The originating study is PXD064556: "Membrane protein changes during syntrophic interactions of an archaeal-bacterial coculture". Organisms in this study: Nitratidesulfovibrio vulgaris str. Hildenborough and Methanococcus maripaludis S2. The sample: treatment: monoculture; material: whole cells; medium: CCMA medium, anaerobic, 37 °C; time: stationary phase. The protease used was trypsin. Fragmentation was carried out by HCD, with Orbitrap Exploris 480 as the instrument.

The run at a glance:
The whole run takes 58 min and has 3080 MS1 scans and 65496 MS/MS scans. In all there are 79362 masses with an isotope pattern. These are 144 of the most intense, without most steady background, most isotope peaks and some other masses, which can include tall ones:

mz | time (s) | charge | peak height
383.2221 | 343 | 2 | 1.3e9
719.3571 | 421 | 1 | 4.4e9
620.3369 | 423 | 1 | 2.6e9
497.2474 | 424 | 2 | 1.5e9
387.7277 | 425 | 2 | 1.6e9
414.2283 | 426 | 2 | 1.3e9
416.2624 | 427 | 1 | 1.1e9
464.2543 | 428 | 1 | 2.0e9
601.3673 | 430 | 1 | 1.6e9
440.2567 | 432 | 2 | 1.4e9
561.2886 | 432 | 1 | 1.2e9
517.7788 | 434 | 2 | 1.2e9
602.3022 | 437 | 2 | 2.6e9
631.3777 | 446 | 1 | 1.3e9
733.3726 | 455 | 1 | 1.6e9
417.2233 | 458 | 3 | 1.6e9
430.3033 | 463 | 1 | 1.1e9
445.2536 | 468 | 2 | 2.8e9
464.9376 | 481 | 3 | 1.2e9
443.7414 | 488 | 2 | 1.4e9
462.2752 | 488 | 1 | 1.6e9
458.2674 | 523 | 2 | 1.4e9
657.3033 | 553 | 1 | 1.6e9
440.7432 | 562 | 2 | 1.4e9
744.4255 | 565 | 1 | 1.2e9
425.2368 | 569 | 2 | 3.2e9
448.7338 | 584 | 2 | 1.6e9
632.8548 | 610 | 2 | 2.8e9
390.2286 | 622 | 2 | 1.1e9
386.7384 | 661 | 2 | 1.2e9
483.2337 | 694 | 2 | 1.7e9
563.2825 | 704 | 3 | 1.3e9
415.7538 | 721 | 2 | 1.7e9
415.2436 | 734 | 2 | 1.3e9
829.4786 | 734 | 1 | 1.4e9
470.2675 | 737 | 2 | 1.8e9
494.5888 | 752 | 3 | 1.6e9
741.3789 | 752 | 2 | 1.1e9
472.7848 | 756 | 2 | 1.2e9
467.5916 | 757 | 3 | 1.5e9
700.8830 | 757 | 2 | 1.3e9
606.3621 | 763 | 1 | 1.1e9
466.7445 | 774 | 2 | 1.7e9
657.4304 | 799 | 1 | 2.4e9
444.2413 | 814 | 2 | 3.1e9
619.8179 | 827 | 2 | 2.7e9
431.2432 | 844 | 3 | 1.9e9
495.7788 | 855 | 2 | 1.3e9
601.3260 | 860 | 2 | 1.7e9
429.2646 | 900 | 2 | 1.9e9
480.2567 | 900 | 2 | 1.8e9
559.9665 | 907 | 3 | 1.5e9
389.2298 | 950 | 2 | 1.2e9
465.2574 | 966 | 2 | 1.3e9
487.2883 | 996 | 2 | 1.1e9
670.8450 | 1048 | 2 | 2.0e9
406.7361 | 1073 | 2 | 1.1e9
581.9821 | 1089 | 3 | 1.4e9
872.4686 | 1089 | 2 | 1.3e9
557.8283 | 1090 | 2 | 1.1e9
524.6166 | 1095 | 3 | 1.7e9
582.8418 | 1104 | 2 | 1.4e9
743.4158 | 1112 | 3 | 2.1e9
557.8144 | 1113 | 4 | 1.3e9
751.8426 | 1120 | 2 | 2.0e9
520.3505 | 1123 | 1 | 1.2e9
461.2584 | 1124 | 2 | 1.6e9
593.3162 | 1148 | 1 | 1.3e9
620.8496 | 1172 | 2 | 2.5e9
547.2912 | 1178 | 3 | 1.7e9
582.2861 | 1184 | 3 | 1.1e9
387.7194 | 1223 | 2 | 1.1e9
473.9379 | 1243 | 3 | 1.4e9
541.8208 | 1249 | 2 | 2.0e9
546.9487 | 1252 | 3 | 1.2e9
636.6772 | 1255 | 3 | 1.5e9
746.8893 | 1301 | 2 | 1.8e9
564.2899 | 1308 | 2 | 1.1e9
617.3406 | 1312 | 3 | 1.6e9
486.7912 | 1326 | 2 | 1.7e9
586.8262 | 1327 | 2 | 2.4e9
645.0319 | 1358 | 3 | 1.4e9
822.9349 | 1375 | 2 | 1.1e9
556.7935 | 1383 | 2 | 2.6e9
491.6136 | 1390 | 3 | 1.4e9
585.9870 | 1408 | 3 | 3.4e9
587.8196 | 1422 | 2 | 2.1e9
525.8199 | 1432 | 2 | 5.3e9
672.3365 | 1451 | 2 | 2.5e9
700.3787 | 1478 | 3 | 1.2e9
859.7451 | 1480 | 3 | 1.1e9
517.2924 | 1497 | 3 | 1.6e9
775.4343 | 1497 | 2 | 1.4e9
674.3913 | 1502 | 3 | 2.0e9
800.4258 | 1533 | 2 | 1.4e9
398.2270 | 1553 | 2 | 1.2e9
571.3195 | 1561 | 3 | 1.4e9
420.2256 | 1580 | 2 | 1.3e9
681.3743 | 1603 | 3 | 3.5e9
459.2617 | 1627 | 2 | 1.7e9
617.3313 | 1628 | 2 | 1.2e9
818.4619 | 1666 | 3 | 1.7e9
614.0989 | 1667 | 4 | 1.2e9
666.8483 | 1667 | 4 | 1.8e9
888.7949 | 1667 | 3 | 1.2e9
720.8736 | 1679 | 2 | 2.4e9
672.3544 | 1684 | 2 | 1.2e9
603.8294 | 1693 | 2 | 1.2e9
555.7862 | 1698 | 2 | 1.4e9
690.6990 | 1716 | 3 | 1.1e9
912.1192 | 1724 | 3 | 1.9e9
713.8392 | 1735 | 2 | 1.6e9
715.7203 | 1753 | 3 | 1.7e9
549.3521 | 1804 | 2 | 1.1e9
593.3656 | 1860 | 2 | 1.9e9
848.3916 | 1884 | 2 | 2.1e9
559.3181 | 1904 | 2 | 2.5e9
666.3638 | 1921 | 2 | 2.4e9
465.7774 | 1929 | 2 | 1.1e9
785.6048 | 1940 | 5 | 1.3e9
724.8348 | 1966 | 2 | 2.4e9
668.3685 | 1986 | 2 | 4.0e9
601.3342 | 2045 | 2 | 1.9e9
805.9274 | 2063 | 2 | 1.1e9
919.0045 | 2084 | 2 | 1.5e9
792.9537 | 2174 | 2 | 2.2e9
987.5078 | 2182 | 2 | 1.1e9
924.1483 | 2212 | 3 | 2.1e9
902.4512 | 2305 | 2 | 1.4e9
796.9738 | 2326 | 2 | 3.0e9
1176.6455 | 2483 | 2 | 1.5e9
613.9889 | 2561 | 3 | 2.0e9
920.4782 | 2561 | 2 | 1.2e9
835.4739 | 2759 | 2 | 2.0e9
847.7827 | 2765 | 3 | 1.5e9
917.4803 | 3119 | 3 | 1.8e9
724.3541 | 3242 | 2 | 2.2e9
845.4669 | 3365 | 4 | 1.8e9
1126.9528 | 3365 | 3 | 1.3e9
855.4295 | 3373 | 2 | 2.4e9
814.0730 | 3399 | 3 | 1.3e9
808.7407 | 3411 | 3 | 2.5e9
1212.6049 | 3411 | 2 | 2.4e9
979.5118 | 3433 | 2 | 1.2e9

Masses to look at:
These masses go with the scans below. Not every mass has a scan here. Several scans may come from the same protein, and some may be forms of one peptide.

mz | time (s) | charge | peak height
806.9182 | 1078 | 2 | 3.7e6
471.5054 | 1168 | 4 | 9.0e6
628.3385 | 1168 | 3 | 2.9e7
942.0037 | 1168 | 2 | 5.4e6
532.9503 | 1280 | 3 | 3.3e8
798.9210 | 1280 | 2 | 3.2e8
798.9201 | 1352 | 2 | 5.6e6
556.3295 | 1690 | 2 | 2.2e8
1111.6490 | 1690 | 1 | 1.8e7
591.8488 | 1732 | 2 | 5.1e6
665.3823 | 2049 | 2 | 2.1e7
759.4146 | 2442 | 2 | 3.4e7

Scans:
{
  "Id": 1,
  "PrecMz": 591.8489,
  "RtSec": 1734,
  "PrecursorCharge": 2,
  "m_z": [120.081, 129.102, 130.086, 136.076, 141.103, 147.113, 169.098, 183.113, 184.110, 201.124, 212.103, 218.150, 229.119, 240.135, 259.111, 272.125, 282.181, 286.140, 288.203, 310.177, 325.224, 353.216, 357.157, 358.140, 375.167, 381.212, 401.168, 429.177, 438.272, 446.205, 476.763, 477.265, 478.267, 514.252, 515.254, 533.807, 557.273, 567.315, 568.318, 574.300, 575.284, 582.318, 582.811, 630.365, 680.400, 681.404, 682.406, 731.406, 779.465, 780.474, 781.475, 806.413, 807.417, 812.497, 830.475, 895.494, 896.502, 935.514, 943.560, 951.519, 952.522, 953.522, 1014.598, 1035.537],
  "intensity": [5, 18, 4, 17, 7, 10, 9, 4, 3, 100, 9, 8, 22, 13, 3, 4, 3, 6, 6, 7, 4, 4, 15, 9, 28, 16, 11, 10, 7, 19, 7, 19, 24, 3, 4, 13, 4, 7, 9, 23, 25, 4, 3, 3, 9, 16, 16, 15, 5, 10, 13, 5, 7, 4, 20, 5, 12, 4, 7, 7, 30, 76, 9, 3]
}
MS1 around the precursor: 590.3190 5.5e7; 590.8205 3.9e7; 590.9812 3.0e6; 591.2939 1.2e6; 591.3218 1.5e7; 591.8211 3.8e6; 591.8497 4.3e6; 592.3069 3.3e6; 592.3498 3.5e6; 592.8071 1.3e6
Identified fragments:
y2 +LR: 288.203
y5 +IND: 630.365
y6 +T: 731.406
y7 +V: 830.475
y8 +I: 943.560
y9 +A: 1014.598
b2 +AP: 169.098
b3 +A: 240.135
b4 +I: 353.216
b9: 895.494
a2: 141.103
a4: 325.224
Candidates:
1. APAIVTINDLR - probable
Protein: Methenyltetrahydromethanopterin cyclohydrolase (mch, Q6LY02)

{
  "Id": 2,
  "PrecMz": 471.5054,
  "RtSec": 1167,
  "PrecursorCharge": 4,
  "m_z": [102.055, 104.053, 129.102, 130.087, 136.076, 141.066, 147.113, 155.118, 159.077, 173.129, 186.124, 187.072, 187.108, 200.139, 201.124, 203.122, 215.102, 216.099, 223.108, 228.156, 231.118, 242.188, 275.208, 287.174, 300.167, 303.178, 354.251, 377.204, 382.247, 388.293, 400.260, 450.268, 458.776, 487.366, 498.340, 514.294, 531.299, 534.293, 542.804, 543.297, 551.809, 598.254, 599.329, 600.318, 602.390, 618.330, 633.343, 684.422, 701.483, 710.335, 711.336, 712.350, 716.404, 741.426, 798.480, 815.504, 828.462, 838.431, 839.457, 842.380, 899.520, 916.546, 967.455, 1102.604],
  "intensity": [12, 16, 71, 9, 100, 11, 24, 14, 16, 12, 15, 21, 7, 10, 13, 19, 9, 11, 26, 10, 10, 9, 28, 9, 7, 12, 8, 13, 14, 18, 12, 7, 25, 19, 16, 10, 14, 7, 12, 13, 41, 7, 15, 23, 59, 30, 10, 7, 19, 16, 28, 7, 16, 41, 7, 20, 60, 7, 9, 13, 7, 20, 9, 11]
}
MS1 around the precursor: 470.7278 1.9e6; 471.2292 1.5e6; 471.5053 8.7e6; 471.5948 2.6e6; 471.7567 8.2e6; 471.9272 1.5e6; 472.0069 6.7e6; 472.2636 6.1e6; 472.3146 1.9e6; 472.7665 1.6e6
Identified fragments:
y1 +K: 147.113
y2 +K: 275.208
y3 +I: 388.293
y4 +V: 487.366
y5 +D: 602.390
y7 +NV: 815.504
y8 +T: 916.546
y8^2+: 458.776
y10 +GE: 1102.604
y10^2+: 551.809
y11^2+ +Y: 633.343
b2 +TG: 159.077
b3 +K: 287.174
b4 +L: 400.260
b5 +M: 531.299
b6 +S: 618.330
b9 +YGE: 967.455
y1-18: 129.102
y1-17: 130.087
y6-17: 684.422
y7-17: 798.480
y8-17: 899.520
y8-17^2+: 450.268
y9-18^2+: 514.294
y10-18^2+: 542.804
y10-17^2+: 543.297
b2-18: 141.066
b4-18: 382.247
b6-18: 600.318
internal-GK: 186.124
internal-GE: 187.072
internal-VD-28: 187.108
internal-VD: 215.102
internal-TN: 216.099
internal-KL: 242.188
immonium E: 102.055
immonium M: 104.053
immonium Y: 136.076
Candidates:
1. TGKLMSYGETNVDVIKK - possible
2. TGKLMSYGETNVDVLKK - possible
Mass alone cannot separate the I and L versions.
Protein: Methenyltetrahydromethanopterin cyclohydrolase (mch, Q6LY02)

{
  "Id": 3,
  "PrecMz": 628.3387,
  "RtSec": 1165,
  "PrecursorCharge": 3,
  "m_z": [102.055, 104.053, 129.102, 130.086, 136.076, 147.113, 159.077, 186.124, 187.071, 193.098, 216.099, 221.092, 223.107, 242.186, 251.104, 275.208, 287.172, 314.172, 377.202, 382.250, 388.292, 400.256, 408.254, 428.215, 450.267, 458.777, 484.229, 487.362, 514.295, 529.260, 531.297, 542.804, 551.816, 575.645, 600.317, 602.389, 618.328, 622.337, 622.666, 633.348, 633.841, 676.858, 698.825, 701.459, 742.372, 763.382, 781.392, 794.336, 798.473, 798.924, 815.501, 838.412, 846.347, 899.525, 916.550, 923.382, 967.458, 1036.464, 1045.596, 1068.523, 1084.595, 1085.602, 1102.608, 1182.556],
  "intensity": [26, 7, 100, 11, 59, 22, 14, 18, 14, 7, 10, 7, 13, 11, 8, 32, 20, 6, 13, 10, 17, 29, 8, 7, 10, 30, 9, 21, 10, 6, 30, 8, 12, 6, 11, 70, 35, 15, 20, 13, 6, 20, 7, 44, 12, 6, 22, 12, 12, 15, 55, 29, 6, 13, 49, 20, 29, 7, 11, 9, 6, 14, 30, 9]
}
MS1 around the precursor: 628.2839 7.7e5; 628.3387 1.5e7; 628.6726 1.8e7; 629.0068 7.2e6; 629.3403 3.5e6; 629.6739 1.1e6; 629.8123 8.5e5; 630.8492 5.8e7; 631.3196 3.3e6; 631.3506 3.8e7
Identified fragments:
y1 +K: 147.113
y2 +K: 275.208
y3 +I: 388.292
y4 +V: 487.362
y5 +D: 602.389
y6 +V: 701.459
y7 +N: 815.501
y7^2+: 408.254
y8 +T: 916.550
y8^2+: 458.777
y9 +E: 1045.596
y10 +G: 1102.608
y10^2+: 551.816
y11^2+ +Y: 633.348
y12^2+ +S: 676.858
y13^2+ +M: 742.372
y14^2+ +L: 798.924
y15^3+ +K: 575.645
b2 +TG: 159.077
b3 +K: 287.172
b4 +L: 400.256
b5 +M: 531.297
b6 +S: 618.328
b7 +Y: 781.392
b8 +G: 838.412
b9 +E: 967.458
b9^2+: 484.229
b11 +TN: 1182.556
b13^2+ +VD: 698.825
y1-18: 129.102
y1-17: 130.086
y7-17: 798.473
y8-17: 899.525
y8-17^2+: 450.267
y9-18^2+: 514.295
y10-18: 1084.595
y10-18^2+: 542.804
b4-18: 382.250
b6-18: 600.317
b7-18: 763.382
precursor-18^3+: 622.337
precursor-17^3+: 622.666
internal-GK: 186.124
internal-GE: 187.071
internal-YG-28: 193.098
internal-TN: 216.099
internal-YG: 221.092
internal-SY-28: 223.107
internal-KL: 242.186
internal-SY: 251.104
internal-VDV: 314.172
internal-NVDV: 428.215
immonium E: 102.055
immonium M: 104.053
immonium Y: 136.076
Candidates:
1. TGKLMSYGETNVDVIKK - possible
2. TGKLMSYGETNVDVLKK - possible
Mass alone cannot separate the I and L versions.
Protein: Methenyltetrahydromethanopterin cyclohydrolase (mch, Q6LY02)

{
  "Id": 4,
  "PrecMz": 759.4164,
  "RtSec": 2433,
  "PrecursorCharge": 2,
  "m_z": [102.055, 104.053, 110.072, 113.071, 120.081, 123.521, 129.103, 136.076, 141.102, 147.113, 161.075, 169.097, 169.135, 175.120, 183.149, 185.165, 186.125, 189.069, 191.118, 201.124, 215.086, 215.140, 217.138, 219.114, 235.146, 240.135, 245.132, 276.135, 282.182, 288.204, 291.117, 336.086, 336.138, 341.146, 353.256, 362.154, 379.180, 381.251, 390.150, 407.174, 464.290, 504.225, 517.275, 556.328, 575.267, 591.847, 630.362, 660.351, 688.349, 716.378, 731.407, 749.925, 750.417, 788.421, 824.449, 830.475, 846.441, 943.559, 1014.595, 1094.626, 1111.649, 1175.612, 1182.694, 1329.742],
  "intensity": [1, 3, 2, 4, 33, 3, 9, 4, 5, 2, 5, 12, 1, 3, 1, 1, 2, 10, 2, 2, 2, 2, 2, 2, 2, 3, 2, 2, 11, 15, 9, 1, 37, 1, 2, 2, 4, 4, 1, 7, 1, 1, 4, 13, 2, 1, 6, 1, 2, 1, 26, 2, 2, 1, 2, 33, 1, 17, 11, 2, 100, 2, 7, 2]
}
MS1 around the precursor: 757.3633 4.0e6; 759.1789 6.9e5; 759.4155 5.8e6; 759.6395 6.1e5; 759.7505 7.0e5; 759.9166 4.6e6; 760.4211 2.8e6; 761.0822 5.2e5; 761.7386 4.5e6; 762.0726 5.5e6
Against scan 1, this peptide measures about 335.13 Da heavier. The peaks in common include that scan's y2, y5, y6, y7, y8 and y9. Moved by the same mass: that scan's b2 to 504.225 (b5 here), b3 to 575.267 (b6 here), b4 to 688.349 (b7 here).
Identified fragments:
y1 +R: 175.120
y2 +L: 288.204
y4 +ND: 517.275
y5 +I: 630.362
y6 +T: 731.407
y7 +V: 830.475
y8 +I: 943.559
y9 +A: 1014.595
y10 +P: 1111.649
y10^2+: 556.328
y11 +A: 1182.694
y11^2+: 591.847
b2 +GM: 189.069
b3 +F: 336.138
b4 +A: 407.174
b5 +P: 504.225
b6 +A: 575.267
b7 +I: 688.349
y10-17: 1094.626
a2: 161.075
a4: 379.180
a7: 660.351
internal-AP-28: 141.102
internal-AP: 169.097
internal-FA-28: 191.118
internal-VT: 201.124
internal-TI: 215.140
internal-FA: 219.114
internal-APA: 240.135
internal-PAI: 282.182
internal-PAIV: 381.251
immonium M: 104.053
immonium F: 120.081
Candidates:
1. GMFAPAIVTINDLR - confident
Protein: Methenyltetrahydromethanopterin cyclohydrolase (mch, Q6LY02)

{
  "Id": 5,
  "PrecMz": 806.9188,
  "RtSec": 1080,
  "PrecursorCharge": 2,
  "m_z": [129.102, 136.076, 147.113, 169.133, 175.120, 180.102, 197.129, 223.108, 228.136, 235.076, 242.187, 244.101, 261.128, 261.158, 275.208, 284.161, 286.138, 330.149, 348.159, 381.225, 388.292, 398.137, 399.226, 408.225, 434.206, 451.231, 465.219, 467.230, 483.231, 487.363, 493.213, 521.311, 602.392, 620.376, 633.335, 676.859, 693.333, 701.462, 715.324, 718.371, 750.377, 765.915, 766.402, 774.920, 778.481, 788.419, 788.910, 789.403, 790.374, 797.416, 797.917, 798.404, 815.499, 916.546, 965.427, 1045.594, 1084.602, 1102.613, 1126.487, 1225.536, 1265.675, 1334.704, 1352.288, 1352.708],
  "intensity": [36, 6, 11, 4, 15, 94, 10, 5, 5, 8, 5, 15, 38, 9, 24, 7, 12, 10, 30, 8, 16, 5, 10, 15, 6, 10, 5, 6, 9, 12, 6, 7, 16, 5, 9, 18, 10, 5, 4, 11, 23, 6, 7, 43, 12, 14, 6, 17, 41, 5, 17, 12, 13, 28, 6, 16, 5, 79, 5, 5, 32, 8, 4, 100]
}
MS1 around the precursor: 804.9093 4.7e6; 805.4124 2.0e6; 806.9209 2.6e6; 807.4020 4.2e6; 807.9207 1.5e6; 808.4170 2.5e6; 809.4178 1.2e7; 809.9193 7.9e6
Identified fragments:
y1 +K: 147.113
y2 +K: 275.208
y3 +I: 388.292
y4 +V: 487.363
y5 +D: 602.392
y6 +V: 701.462
y7 +N: 815.499
y8 +T: 916.546
y9 +E: 1045.594
y10 +G: 1102.613
y11 +Y: 1265.675
y11^2+: 633.335
y12 +S: 1352.708
y12^2+: 676.859
y13^2+ +M(ox): 750.377
b2 +LM(ox): 261.128
b3 +S: 348.159
b10: 1126.487
b11 +V: 1225.536
y1-18: 129.102
y10-18: 1084.602
y12-18: 1334.704
y13-64^2+: 718.371
b2-64: 197.129
b3-64: 284.161
b3-18: 330.149
b4-18: 493.213
precursor-64^2+: 774.920
precursor-18^2+: 797.917
precursor-17^2+: 798.404
internal-M(ox)S: 235.076
internal-IK: 242.187
internal-M(ox)SY: 398.137
immonium Y: 136.076
Candidates:
1. LM(ox)SYGETNVDVIKK - possible
2. LM(ox)SYGETNVDVLKK - possible
Mass alone cannot separate the I and L versions.
Protein: Methenyltetrahydromethanopterin cyclohydrolase (mch, Q6LY02)

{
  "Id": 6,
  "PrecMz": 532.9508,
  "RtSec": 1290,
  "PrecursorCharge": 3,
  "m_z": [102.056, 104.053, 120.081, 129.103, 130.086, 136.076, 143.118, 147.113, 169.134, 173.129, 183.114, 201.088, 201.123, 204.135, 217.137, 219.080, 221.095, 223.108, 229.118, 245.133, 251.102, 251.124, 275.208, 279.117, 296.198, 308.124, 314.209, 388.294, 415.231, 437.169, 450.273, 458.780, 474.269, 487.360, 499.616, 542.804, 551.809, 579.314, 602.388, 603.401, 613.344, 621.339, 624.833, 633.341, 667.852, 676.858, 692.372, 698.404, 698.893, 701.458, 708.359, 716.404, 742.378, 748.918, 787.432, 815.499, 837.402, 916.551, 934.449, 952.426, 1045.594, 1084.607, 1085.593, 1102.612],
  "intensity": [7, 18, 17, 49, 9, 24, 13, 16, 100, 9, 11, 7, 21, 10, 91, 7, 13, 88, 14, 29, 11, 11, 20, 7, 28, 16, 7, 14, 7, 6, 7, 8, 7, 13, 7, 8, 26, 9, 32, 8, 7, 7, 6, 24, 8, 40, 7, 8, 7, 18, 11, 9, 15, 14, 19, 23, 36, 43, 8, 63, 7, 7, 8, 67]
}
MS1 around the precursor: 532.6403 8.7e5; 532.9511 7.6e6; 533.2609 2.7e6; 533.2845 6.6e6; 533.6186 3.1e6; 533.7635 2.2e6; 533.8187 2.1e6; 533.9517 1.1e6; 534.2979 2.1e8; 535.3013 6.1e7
Identified fragments:
y1 +K: 147.113
y2 +K: 275.208
y3 +I: 388.294
y4 +V: 487.360
y5 +D: 602.388
y6 +V: 701.458
y7 +N: 815.499
y8 +T: 916.551
y8^2+: 458.780
y9 +E: 1045.594
y10 +G: 1102.612
y10^2+: 551.809
y11^2+ +Y: 633.341
y12^2+ +S: 676.858
y13^2+ +M: 742.378
b2 +LM: 245.133
y1-18: 129.103
y1-17: 130.086
y10-18: 1084.607
y10-17: 1085.593
y10-18^2+: 542.804
y11-17^2+: 624.833
y12-18^2+: 667.852
a2: 217.137
internal-MS: 219.080
internal-YG: 221.095
internal-SY-28: 223.108
internal-SY: 251.102
internal-SYG: 308.124
internal-SYGE: 437.169
immonium E: 102.056
immonium M: 104.053
immonium Y: 136.076
Candidates:
1. LMSYGETNVDVIKK - possible
2. LMSYGETNVDVLKK - possible
Mass alone cannot separate the I and L versions.
Protein: Methenyltetrahydromethanopterin cyclohydrolase (mch, Q6LY02)
Likely co-fragmented peptide: IDEEEFVGK [z=2] - y2 204.135, b2 229.118, y4 450.273, y5 579.314, y6 708.359, y7 837.402, y8 952.426

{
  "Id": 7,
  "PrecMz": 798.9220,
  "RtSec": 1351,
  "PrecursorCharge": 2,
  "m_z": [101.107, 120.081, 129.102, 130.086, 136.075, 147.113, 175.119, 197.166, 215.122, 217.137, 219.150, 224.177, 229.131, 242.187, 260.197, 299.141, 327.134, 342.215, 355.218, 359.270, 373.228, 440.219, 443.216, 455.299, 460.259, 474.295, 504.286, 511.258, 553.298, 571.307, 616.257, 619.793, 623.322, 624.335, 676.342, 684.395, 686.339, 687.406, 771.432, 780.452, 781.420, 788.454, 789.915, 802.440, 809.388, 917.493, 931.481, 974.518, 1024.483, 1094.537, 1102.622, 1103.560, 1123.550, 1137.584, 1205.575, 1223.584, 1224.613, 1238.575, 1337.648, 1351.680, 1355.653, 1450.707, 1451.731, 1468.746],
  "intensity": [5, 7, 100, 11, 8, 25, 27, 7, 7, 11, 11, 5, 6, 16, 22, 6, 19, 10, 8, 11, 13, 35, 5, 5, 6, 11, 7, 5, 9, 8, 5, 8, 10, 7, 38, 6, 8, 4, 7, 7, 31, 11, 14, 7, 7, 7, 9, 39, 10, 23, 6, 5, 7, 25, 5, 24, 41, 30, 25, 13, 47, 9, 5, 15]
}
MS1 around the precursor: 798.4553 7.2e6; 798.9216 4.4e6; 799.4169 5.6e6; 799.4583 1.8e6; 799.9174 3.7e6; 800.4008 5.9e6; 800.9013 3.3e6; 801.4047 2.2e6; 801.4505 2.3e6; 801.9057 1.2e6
Identified fragments:
y1 +K: 147.113
y2 +I: 260.197
y3 +V: 359.270
y4 +D: 474.295
y6 +NV: 687.406
y7 +T: 788.454
y8 +E: 917.493
y9 +G: 974.518
y10 +Y: 1137.584
y11 +S: 1224.613
y12 +M: 1355.653
y13 +L: 1468.746
b2 +KL: 242.187
b3 +M: 373.228
b4 +S: 460.259
b5 +Y: 623.322
b7 +GE: 809.388
b9 +TN: 1024.483
b10 +V: 1123.550
b11 +D: 1238.575
b11^2+: 619.793
b12 +V: 1337.648
y1-18: 129.102
y1-17: 130.086
y7-17: 771.432
b2-18: 224.177
b3-18: 355.218
a1: 101.107
precursor-18^2+: 789.915
immonium Y: 136.075
Candidates:
1. KLMSYGETNVDVIK - possible
2. KLMSYGETNVDVLK - possible
Mass alone cannot separate the I and L versions.
Protein: Methenyltetrahydromethanopterin cyclohydrolase (mch, Q6LY02)

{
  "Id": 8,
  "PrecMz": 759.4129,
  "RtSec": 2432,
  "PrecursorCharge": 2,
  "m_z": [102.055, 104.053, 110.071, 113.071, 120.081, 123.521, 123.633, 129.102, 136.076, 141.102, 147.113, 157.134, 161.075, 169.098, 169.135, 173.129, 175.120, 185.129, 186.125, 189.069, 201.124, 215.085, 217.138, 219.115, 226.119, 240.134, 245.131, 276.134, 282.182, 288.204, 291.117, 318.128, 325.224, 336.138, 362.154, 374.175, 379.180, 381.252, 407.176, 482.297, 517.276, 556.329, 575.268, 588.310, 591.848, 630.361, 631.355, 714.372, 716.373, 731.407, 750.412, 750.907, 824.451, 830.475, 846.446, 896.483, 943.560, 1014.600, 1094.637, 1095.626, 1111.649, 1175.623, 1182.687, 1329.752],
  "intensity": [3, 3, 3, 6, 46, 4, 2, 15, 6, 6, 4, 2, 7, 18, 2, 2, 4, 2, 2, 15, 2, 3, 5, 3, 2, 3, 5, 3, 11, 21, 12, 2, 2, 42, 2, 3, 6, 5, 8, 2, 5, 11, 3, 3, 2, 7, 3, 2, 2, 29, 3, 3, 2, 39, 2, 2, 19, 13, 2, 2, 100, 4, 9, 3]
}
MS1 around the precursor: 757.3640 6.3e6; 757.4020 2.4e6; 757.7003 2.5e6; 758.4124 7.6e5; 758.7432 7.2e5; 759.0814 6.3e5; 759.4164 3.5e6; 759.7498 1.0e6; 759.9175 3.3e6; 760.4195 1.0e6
The same precursor as scan 4 and at about the same time. The peaks in common include scan 4's y6, y7, y8, y9, y10, y10^2+, y11 and y11^2+.
Identified fragments:
y1 +R: 175.120
y2 +L: 288.204
y4 +ND: 517.276
y5 +I: 630.361
y6 +T: 731.407
y7 +V: 830.475
y8 +I: 943.560
y9 +A: 1014.600
y10 +P: 1111.649
y10^2+: 556.329
y11 +A: 1182.687
y11^2+: 591.848
y12 +F: 1329.752
b2 +GM: 189.069
b3 +F: 336.138
b4 +A: 407.176
b6 +PA: 575.268
b3-18: 318.128
a2: 161.075
a4: 379.180
precursor-18^2+: 750.412
precursor-17^2+: 750.907
internal-AP-28: 141.102
internal-AI-28: 157.134
internal-AP: 169.098
internal-VT-28: 173.129
internal-AI: 185.129
internal-VT: 201.124
internal-FA: 219.115
internal-APA: 240.134
internal-PAI: 282.182
internal-PAIV: 381.252
internal-PAIVT: 482.297
immonium M: 104.053
immonium F: 120.081
Candidates:
1. GMFAPAIVTINDLR - confident
Protein: Methenyltetrahydromethanopterin cyclohydrolase (mch, Q6LY02)

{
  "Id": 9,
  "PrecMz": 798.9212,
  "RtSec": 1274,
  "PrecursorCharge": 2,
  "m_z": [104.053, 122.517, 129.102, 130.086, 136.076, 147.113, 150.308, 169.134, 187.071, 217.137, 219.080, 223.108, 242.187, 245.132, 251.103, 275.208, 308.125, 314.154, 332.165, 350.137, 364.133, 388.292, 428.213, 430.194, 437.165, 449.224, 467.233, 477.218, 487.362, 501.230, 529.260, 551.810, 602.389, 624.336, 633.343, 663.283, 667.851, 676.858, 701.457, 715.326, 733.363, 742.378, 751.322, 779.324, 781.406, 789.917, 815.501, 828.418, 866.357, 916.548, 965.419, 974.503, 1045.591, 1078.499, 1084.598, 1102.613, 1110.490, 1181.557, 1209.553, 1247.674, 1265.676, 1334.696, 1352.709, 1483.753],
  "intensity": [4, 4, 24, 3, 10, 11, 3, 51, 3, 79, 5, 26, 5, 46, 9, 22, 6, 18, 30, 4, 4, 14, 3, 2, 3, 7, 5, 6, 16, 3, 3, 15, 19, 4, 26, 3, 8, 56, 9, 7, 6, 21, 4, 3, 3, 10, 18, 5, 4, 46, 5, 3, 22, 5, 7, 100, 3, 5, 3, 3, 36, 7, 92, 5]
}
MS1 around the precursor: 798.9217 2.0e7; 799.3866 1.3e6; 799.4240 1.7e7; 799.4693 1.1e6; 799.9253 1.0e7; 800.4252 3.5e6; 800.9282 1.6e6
Identified fragments:
y1 +K: 147.113
y2 +K: 275.208
y3 +I: 388.292
y4 +V: 487.362
y5 +D: 602.389
y6 +V: 701.457
y7 +N: 815.501
y8 +T: 916.548
y9 +E: 1045.591
y10 +G: 1102.613
y10^2+: 551.810
y11 +Y: 1265.676
y11^2+: 633.343
y12 +S: 1352.709
y12^2+: 676.858
y13 +M: 1483.753
y13^2+: 742.378
b2 +LM: 245.132
b3 +S: 332.165
b10: 1110.490
b11 +V: 1209.553
y1-18: 129.102
y1-17: 130.086
y10-18: 1084.598
y11-18: 1247.674
y11-18^2+: 624.336
y12-18: 1334.696
y12-18^2+: 667.851
b3-18: 314.154
b4-18: 477.218
b6-18: 663.283
a2: 217.137
a11: 1181.557
precursor-18^2+: 789.917
internal-GE: 187.071
internal-MS: 219.080
internal-SY-28: 223.108
internal-IK: 242.187
internal-SY: 251.103
internal-SYG: 308.125
internal-YGE: 350.137
internal-NVDV: 428.213
internal-TNVD: 430.194
internal-SYGE: 437.165
immonium M: 104.053
immonium Y: 136.076
Candidates:
1. LMSYGETNVDVIKK - possible
2. LMSYGETNVDVLKK - possible
Mass alone cannot separate the I and L versions.
Protein: Methenyltetrahydromethanopterin cyclohydrolase (mch, Q6LY02)

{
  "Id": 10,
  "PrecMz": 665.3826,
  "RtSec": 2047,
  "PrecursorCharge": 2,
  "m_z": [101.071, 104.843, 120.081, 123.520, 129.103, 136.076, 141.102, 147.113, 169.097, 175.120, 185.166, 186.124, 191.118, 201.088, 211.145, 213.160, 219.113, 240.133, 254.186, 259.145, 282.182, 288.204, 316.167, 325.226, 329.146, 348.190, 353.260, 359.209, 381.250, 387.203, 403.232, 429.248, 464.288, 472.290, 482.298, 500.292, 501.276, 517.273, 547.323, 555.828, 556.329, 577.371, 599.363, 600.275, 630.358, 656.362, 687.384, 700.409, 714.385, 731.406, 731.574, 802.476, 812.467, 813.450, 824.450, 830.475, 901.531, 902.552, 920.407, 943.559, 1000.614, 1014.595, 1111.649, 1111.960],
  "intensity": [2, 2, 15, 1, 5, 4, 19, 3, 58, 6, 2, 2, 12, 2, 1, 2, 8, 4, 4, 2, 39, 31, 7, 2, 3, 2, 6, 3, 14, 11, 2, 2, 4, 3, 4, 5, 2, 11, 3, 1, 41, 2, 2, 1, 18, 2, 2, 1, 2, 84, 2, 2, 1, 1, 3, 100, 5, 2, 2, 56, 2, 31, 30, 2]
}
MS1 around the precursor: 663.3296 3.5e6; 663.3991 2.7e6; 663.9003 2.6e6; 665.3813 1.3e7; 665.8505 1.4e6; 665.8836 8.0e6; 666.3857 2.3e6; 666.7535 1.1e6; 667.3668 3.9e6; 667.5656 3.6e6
Relative to scan 1, this peptide measures about 147.07 Da heavier. Recurring here: that scan's y2, y5, y6, y7, y8 and y9. Moved by the same mass: scan 1's b2 to 316.167 (b3 here), b3 to 387.203 (b4 here), b4 to 500.292 (b5 here).
Identified fragments:
y1 +R: 175.120
y2 +L: 288.204
y3 +D: 403.232
y4 +N: 517.273
y5 +I: 630.358
y6 +T: 731.406
y7 +V: 830.475
y8 +I: 943.559
y9 +A: 1014.595
y10 +P: 1111.649
y10^2+: 556.329
b2 +FA: 219.113
b3 +P: 316.167
b4 +A: 387.203
b5 +I: 500.292
b6 +V: 599.363
b7 +T: 700.409
y6-17: 714.385
y7-18: 812.467
y7-17: 813.450
y10-18^2+: 547.323
a2: 191.118
a4: 359.209
a5: 472.290
internal-AP-28: 141.102
internal-AP: 169.097
internal-IV-28: 185.166
internal-IV: 213.160
internal-APA: 240.133
internal-PAI: 282.182
internal-PAIV: 381.250
internal-PAIVT: 482.298
immonium F: 120.081
Candidates:
1. FAPAIVTINDLR - confident
Protein: Methenyltetrahydromethanopterin cyclohydrolase (mch, Q6LY02)

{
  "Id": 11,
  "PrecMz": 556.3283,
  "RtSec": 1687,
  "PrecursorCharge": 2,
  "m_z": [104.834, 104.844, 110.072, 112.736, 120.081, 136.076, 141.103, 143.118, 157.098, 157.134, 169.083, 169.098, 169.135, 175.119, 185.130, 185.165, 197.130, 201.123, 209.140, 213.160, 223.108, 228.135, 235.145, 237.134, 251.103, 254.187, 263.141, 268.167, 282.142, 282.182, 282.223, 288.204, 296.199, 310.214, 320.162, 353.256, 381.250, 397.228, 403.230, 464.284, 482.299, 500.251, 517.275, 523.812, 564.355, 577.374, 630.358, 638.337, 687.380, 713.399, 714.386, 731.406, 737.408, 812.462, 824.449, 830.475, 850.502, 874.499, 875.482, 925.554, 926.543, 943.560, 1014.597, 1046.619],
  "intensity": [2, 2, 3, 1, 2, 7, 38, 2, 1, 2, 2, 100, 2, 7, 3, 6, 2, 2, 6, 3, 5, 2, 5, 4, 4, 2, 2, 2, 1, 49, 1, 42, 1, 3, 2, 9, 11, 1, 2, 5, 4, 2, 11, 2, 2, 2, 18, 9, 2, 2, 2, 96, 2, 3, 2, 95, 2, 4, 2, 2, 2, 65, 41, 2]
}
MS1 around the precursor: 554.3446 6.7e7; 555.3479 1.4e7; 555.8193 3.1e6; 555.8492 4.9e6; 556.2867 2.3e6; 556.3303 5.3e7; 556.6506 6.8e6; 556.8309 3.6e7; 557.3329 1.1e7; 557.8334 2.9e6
Relative to scan 1, the neutral mass is about 71.04 Da lighter. Recurring here: that scan's y2, y5, y6, y7, y8 and y9. Moved by the same mass: that scan's b3 to 169.098 (b2 here), b4 to 282.182 (b3 here), b9 to 824.449 (b8 here).
Identified fragments:
y1 +R: 175.119
y2 +L: 288.204
y3 +D: 403.230
y4 +N: 517.275
y5 +I: 630.358
y6 +T: 731.406
y7 +V: 830.475
y8 +I: 943.560
y9 +A: 1014.597
b2 +PA: 169.098
b3 +I: 282.182
b4 +V: 381.250
b5 +T: 482.299
b8 +IND: 824.449
y4-17: 500.251
y6-18: 713.399
y6-17: 714.386
y7-18: 812.462
y8-18: 925.554
b5-18: 464.284
b6-18: 577.374
a2: 141.103
a3: 254.187
a4: 353.256
internal-AI-28: 157.134
internal-AI: 185.130
internal-IV-28: 185.165
internal-VT: 201.123
internal-IV: 213.160
internal-IN: 228.135
Candidates:
1. PAIVTINDLR - confident
Protein: Methenyltetrahydromethanopterin cyclohydrolase (mch, Q6LY02)

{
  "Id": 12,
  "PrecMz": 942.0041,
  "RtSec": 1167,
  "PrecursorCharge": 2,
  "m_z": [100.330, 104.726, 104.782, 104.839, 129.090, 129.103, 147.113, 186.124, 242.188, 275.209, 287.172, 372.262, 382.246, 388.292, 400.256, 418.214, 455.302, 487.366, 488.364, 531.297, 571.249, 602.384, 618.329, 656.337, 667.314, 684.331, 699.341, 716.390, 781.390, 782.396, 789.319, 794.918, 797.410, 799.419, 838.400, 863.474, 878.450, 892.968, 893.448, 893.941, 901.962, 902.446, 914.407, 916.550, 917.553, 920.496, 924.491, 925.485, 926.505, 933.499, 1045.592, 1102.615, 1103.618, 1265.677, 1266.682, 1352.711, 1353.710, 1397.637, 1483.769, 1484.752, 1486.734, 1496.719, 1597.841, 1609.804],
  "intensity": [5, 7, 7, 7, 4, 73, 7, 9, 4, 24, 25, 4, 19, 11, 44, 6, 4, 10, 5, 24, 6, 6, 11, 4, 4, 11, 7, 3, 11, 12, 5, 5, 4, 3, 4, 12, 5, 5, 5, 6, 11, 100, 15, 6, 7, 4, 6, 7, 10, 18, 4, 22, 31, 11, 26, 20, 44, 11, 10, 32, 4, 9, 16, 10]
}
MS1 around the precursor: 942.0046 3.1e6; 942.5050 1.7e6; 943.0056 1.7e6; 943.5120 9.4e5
Identified fragments:
y1 +K: 147.113
y2 +K: 275.209
y3 +I: 388.292
y4 +V: 487.366
y5 +D: 602.384
y8 +TNV: 916.550
y9 +E: 1045.592
y10 +G: 1102.615
y11 +Y: 1265.677
y12 +S: 1352.711
b3 +TGK: 287.172
b4 +L: 400.256
b5 +M: 531.297
b6 +S: 618.329
b7 +Y: 781.390
y1-18: 129.103
b4-18: 382.246
a4: 372.262
Candidates:
1. TGKLMSYGETNVDVIKK - possible
2. TGKLMSYGETNVDVLKK - possible
Mass alone cannot separate the I and L versions.
Protein: Methenyltetrahydromethanopterin cyclohydrolase (mch, Q6LY02)

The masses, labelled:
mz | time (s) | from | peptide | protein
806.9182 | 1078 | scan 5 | LM(ox)SYGETNVDVIKK (I or L uncertain) | mch
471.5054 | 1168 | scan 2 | TGKLMSYGETNVDVIKK (I or L uncertain) | mch
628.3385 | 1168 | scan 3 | TGKLMSYGETNVDVIKK (I or L uncertain) | mch
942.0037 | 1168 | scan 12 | TGKLMSYGETNVDVIKK (I or L uncertain) | mch
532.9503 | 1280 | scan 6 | LMSYGETNVDVIKK (I or L uncertain) | mch
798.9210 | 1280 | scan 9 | LMSYGETNVDVIKK (I or L uncertain) | mch
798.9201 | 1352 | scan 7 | KLMSYGETNVDVIK (I or L uncertain) | mch
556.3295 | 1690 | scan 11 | PAIVTINDLR | mch
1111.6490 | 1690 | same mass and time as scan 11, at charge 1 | PAIVTINDLR | mch
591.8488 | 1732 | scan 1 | APAIVTINDLR | mch
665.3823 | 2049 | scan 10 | FAPAIVTINDLR | mch
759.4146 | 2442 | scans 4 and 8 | GMFAPAIVTINDLR | mch

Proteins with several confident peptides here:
- Scans 1, 2, 3, 4, 5, 6, 7, 8, 9, 10, 11 and 12: 7 peptides of Methenyltetrahydromethanopterin cyclohydrolase (mch, Q6LY02). These scans cover residues 286-316 of its 323 residues.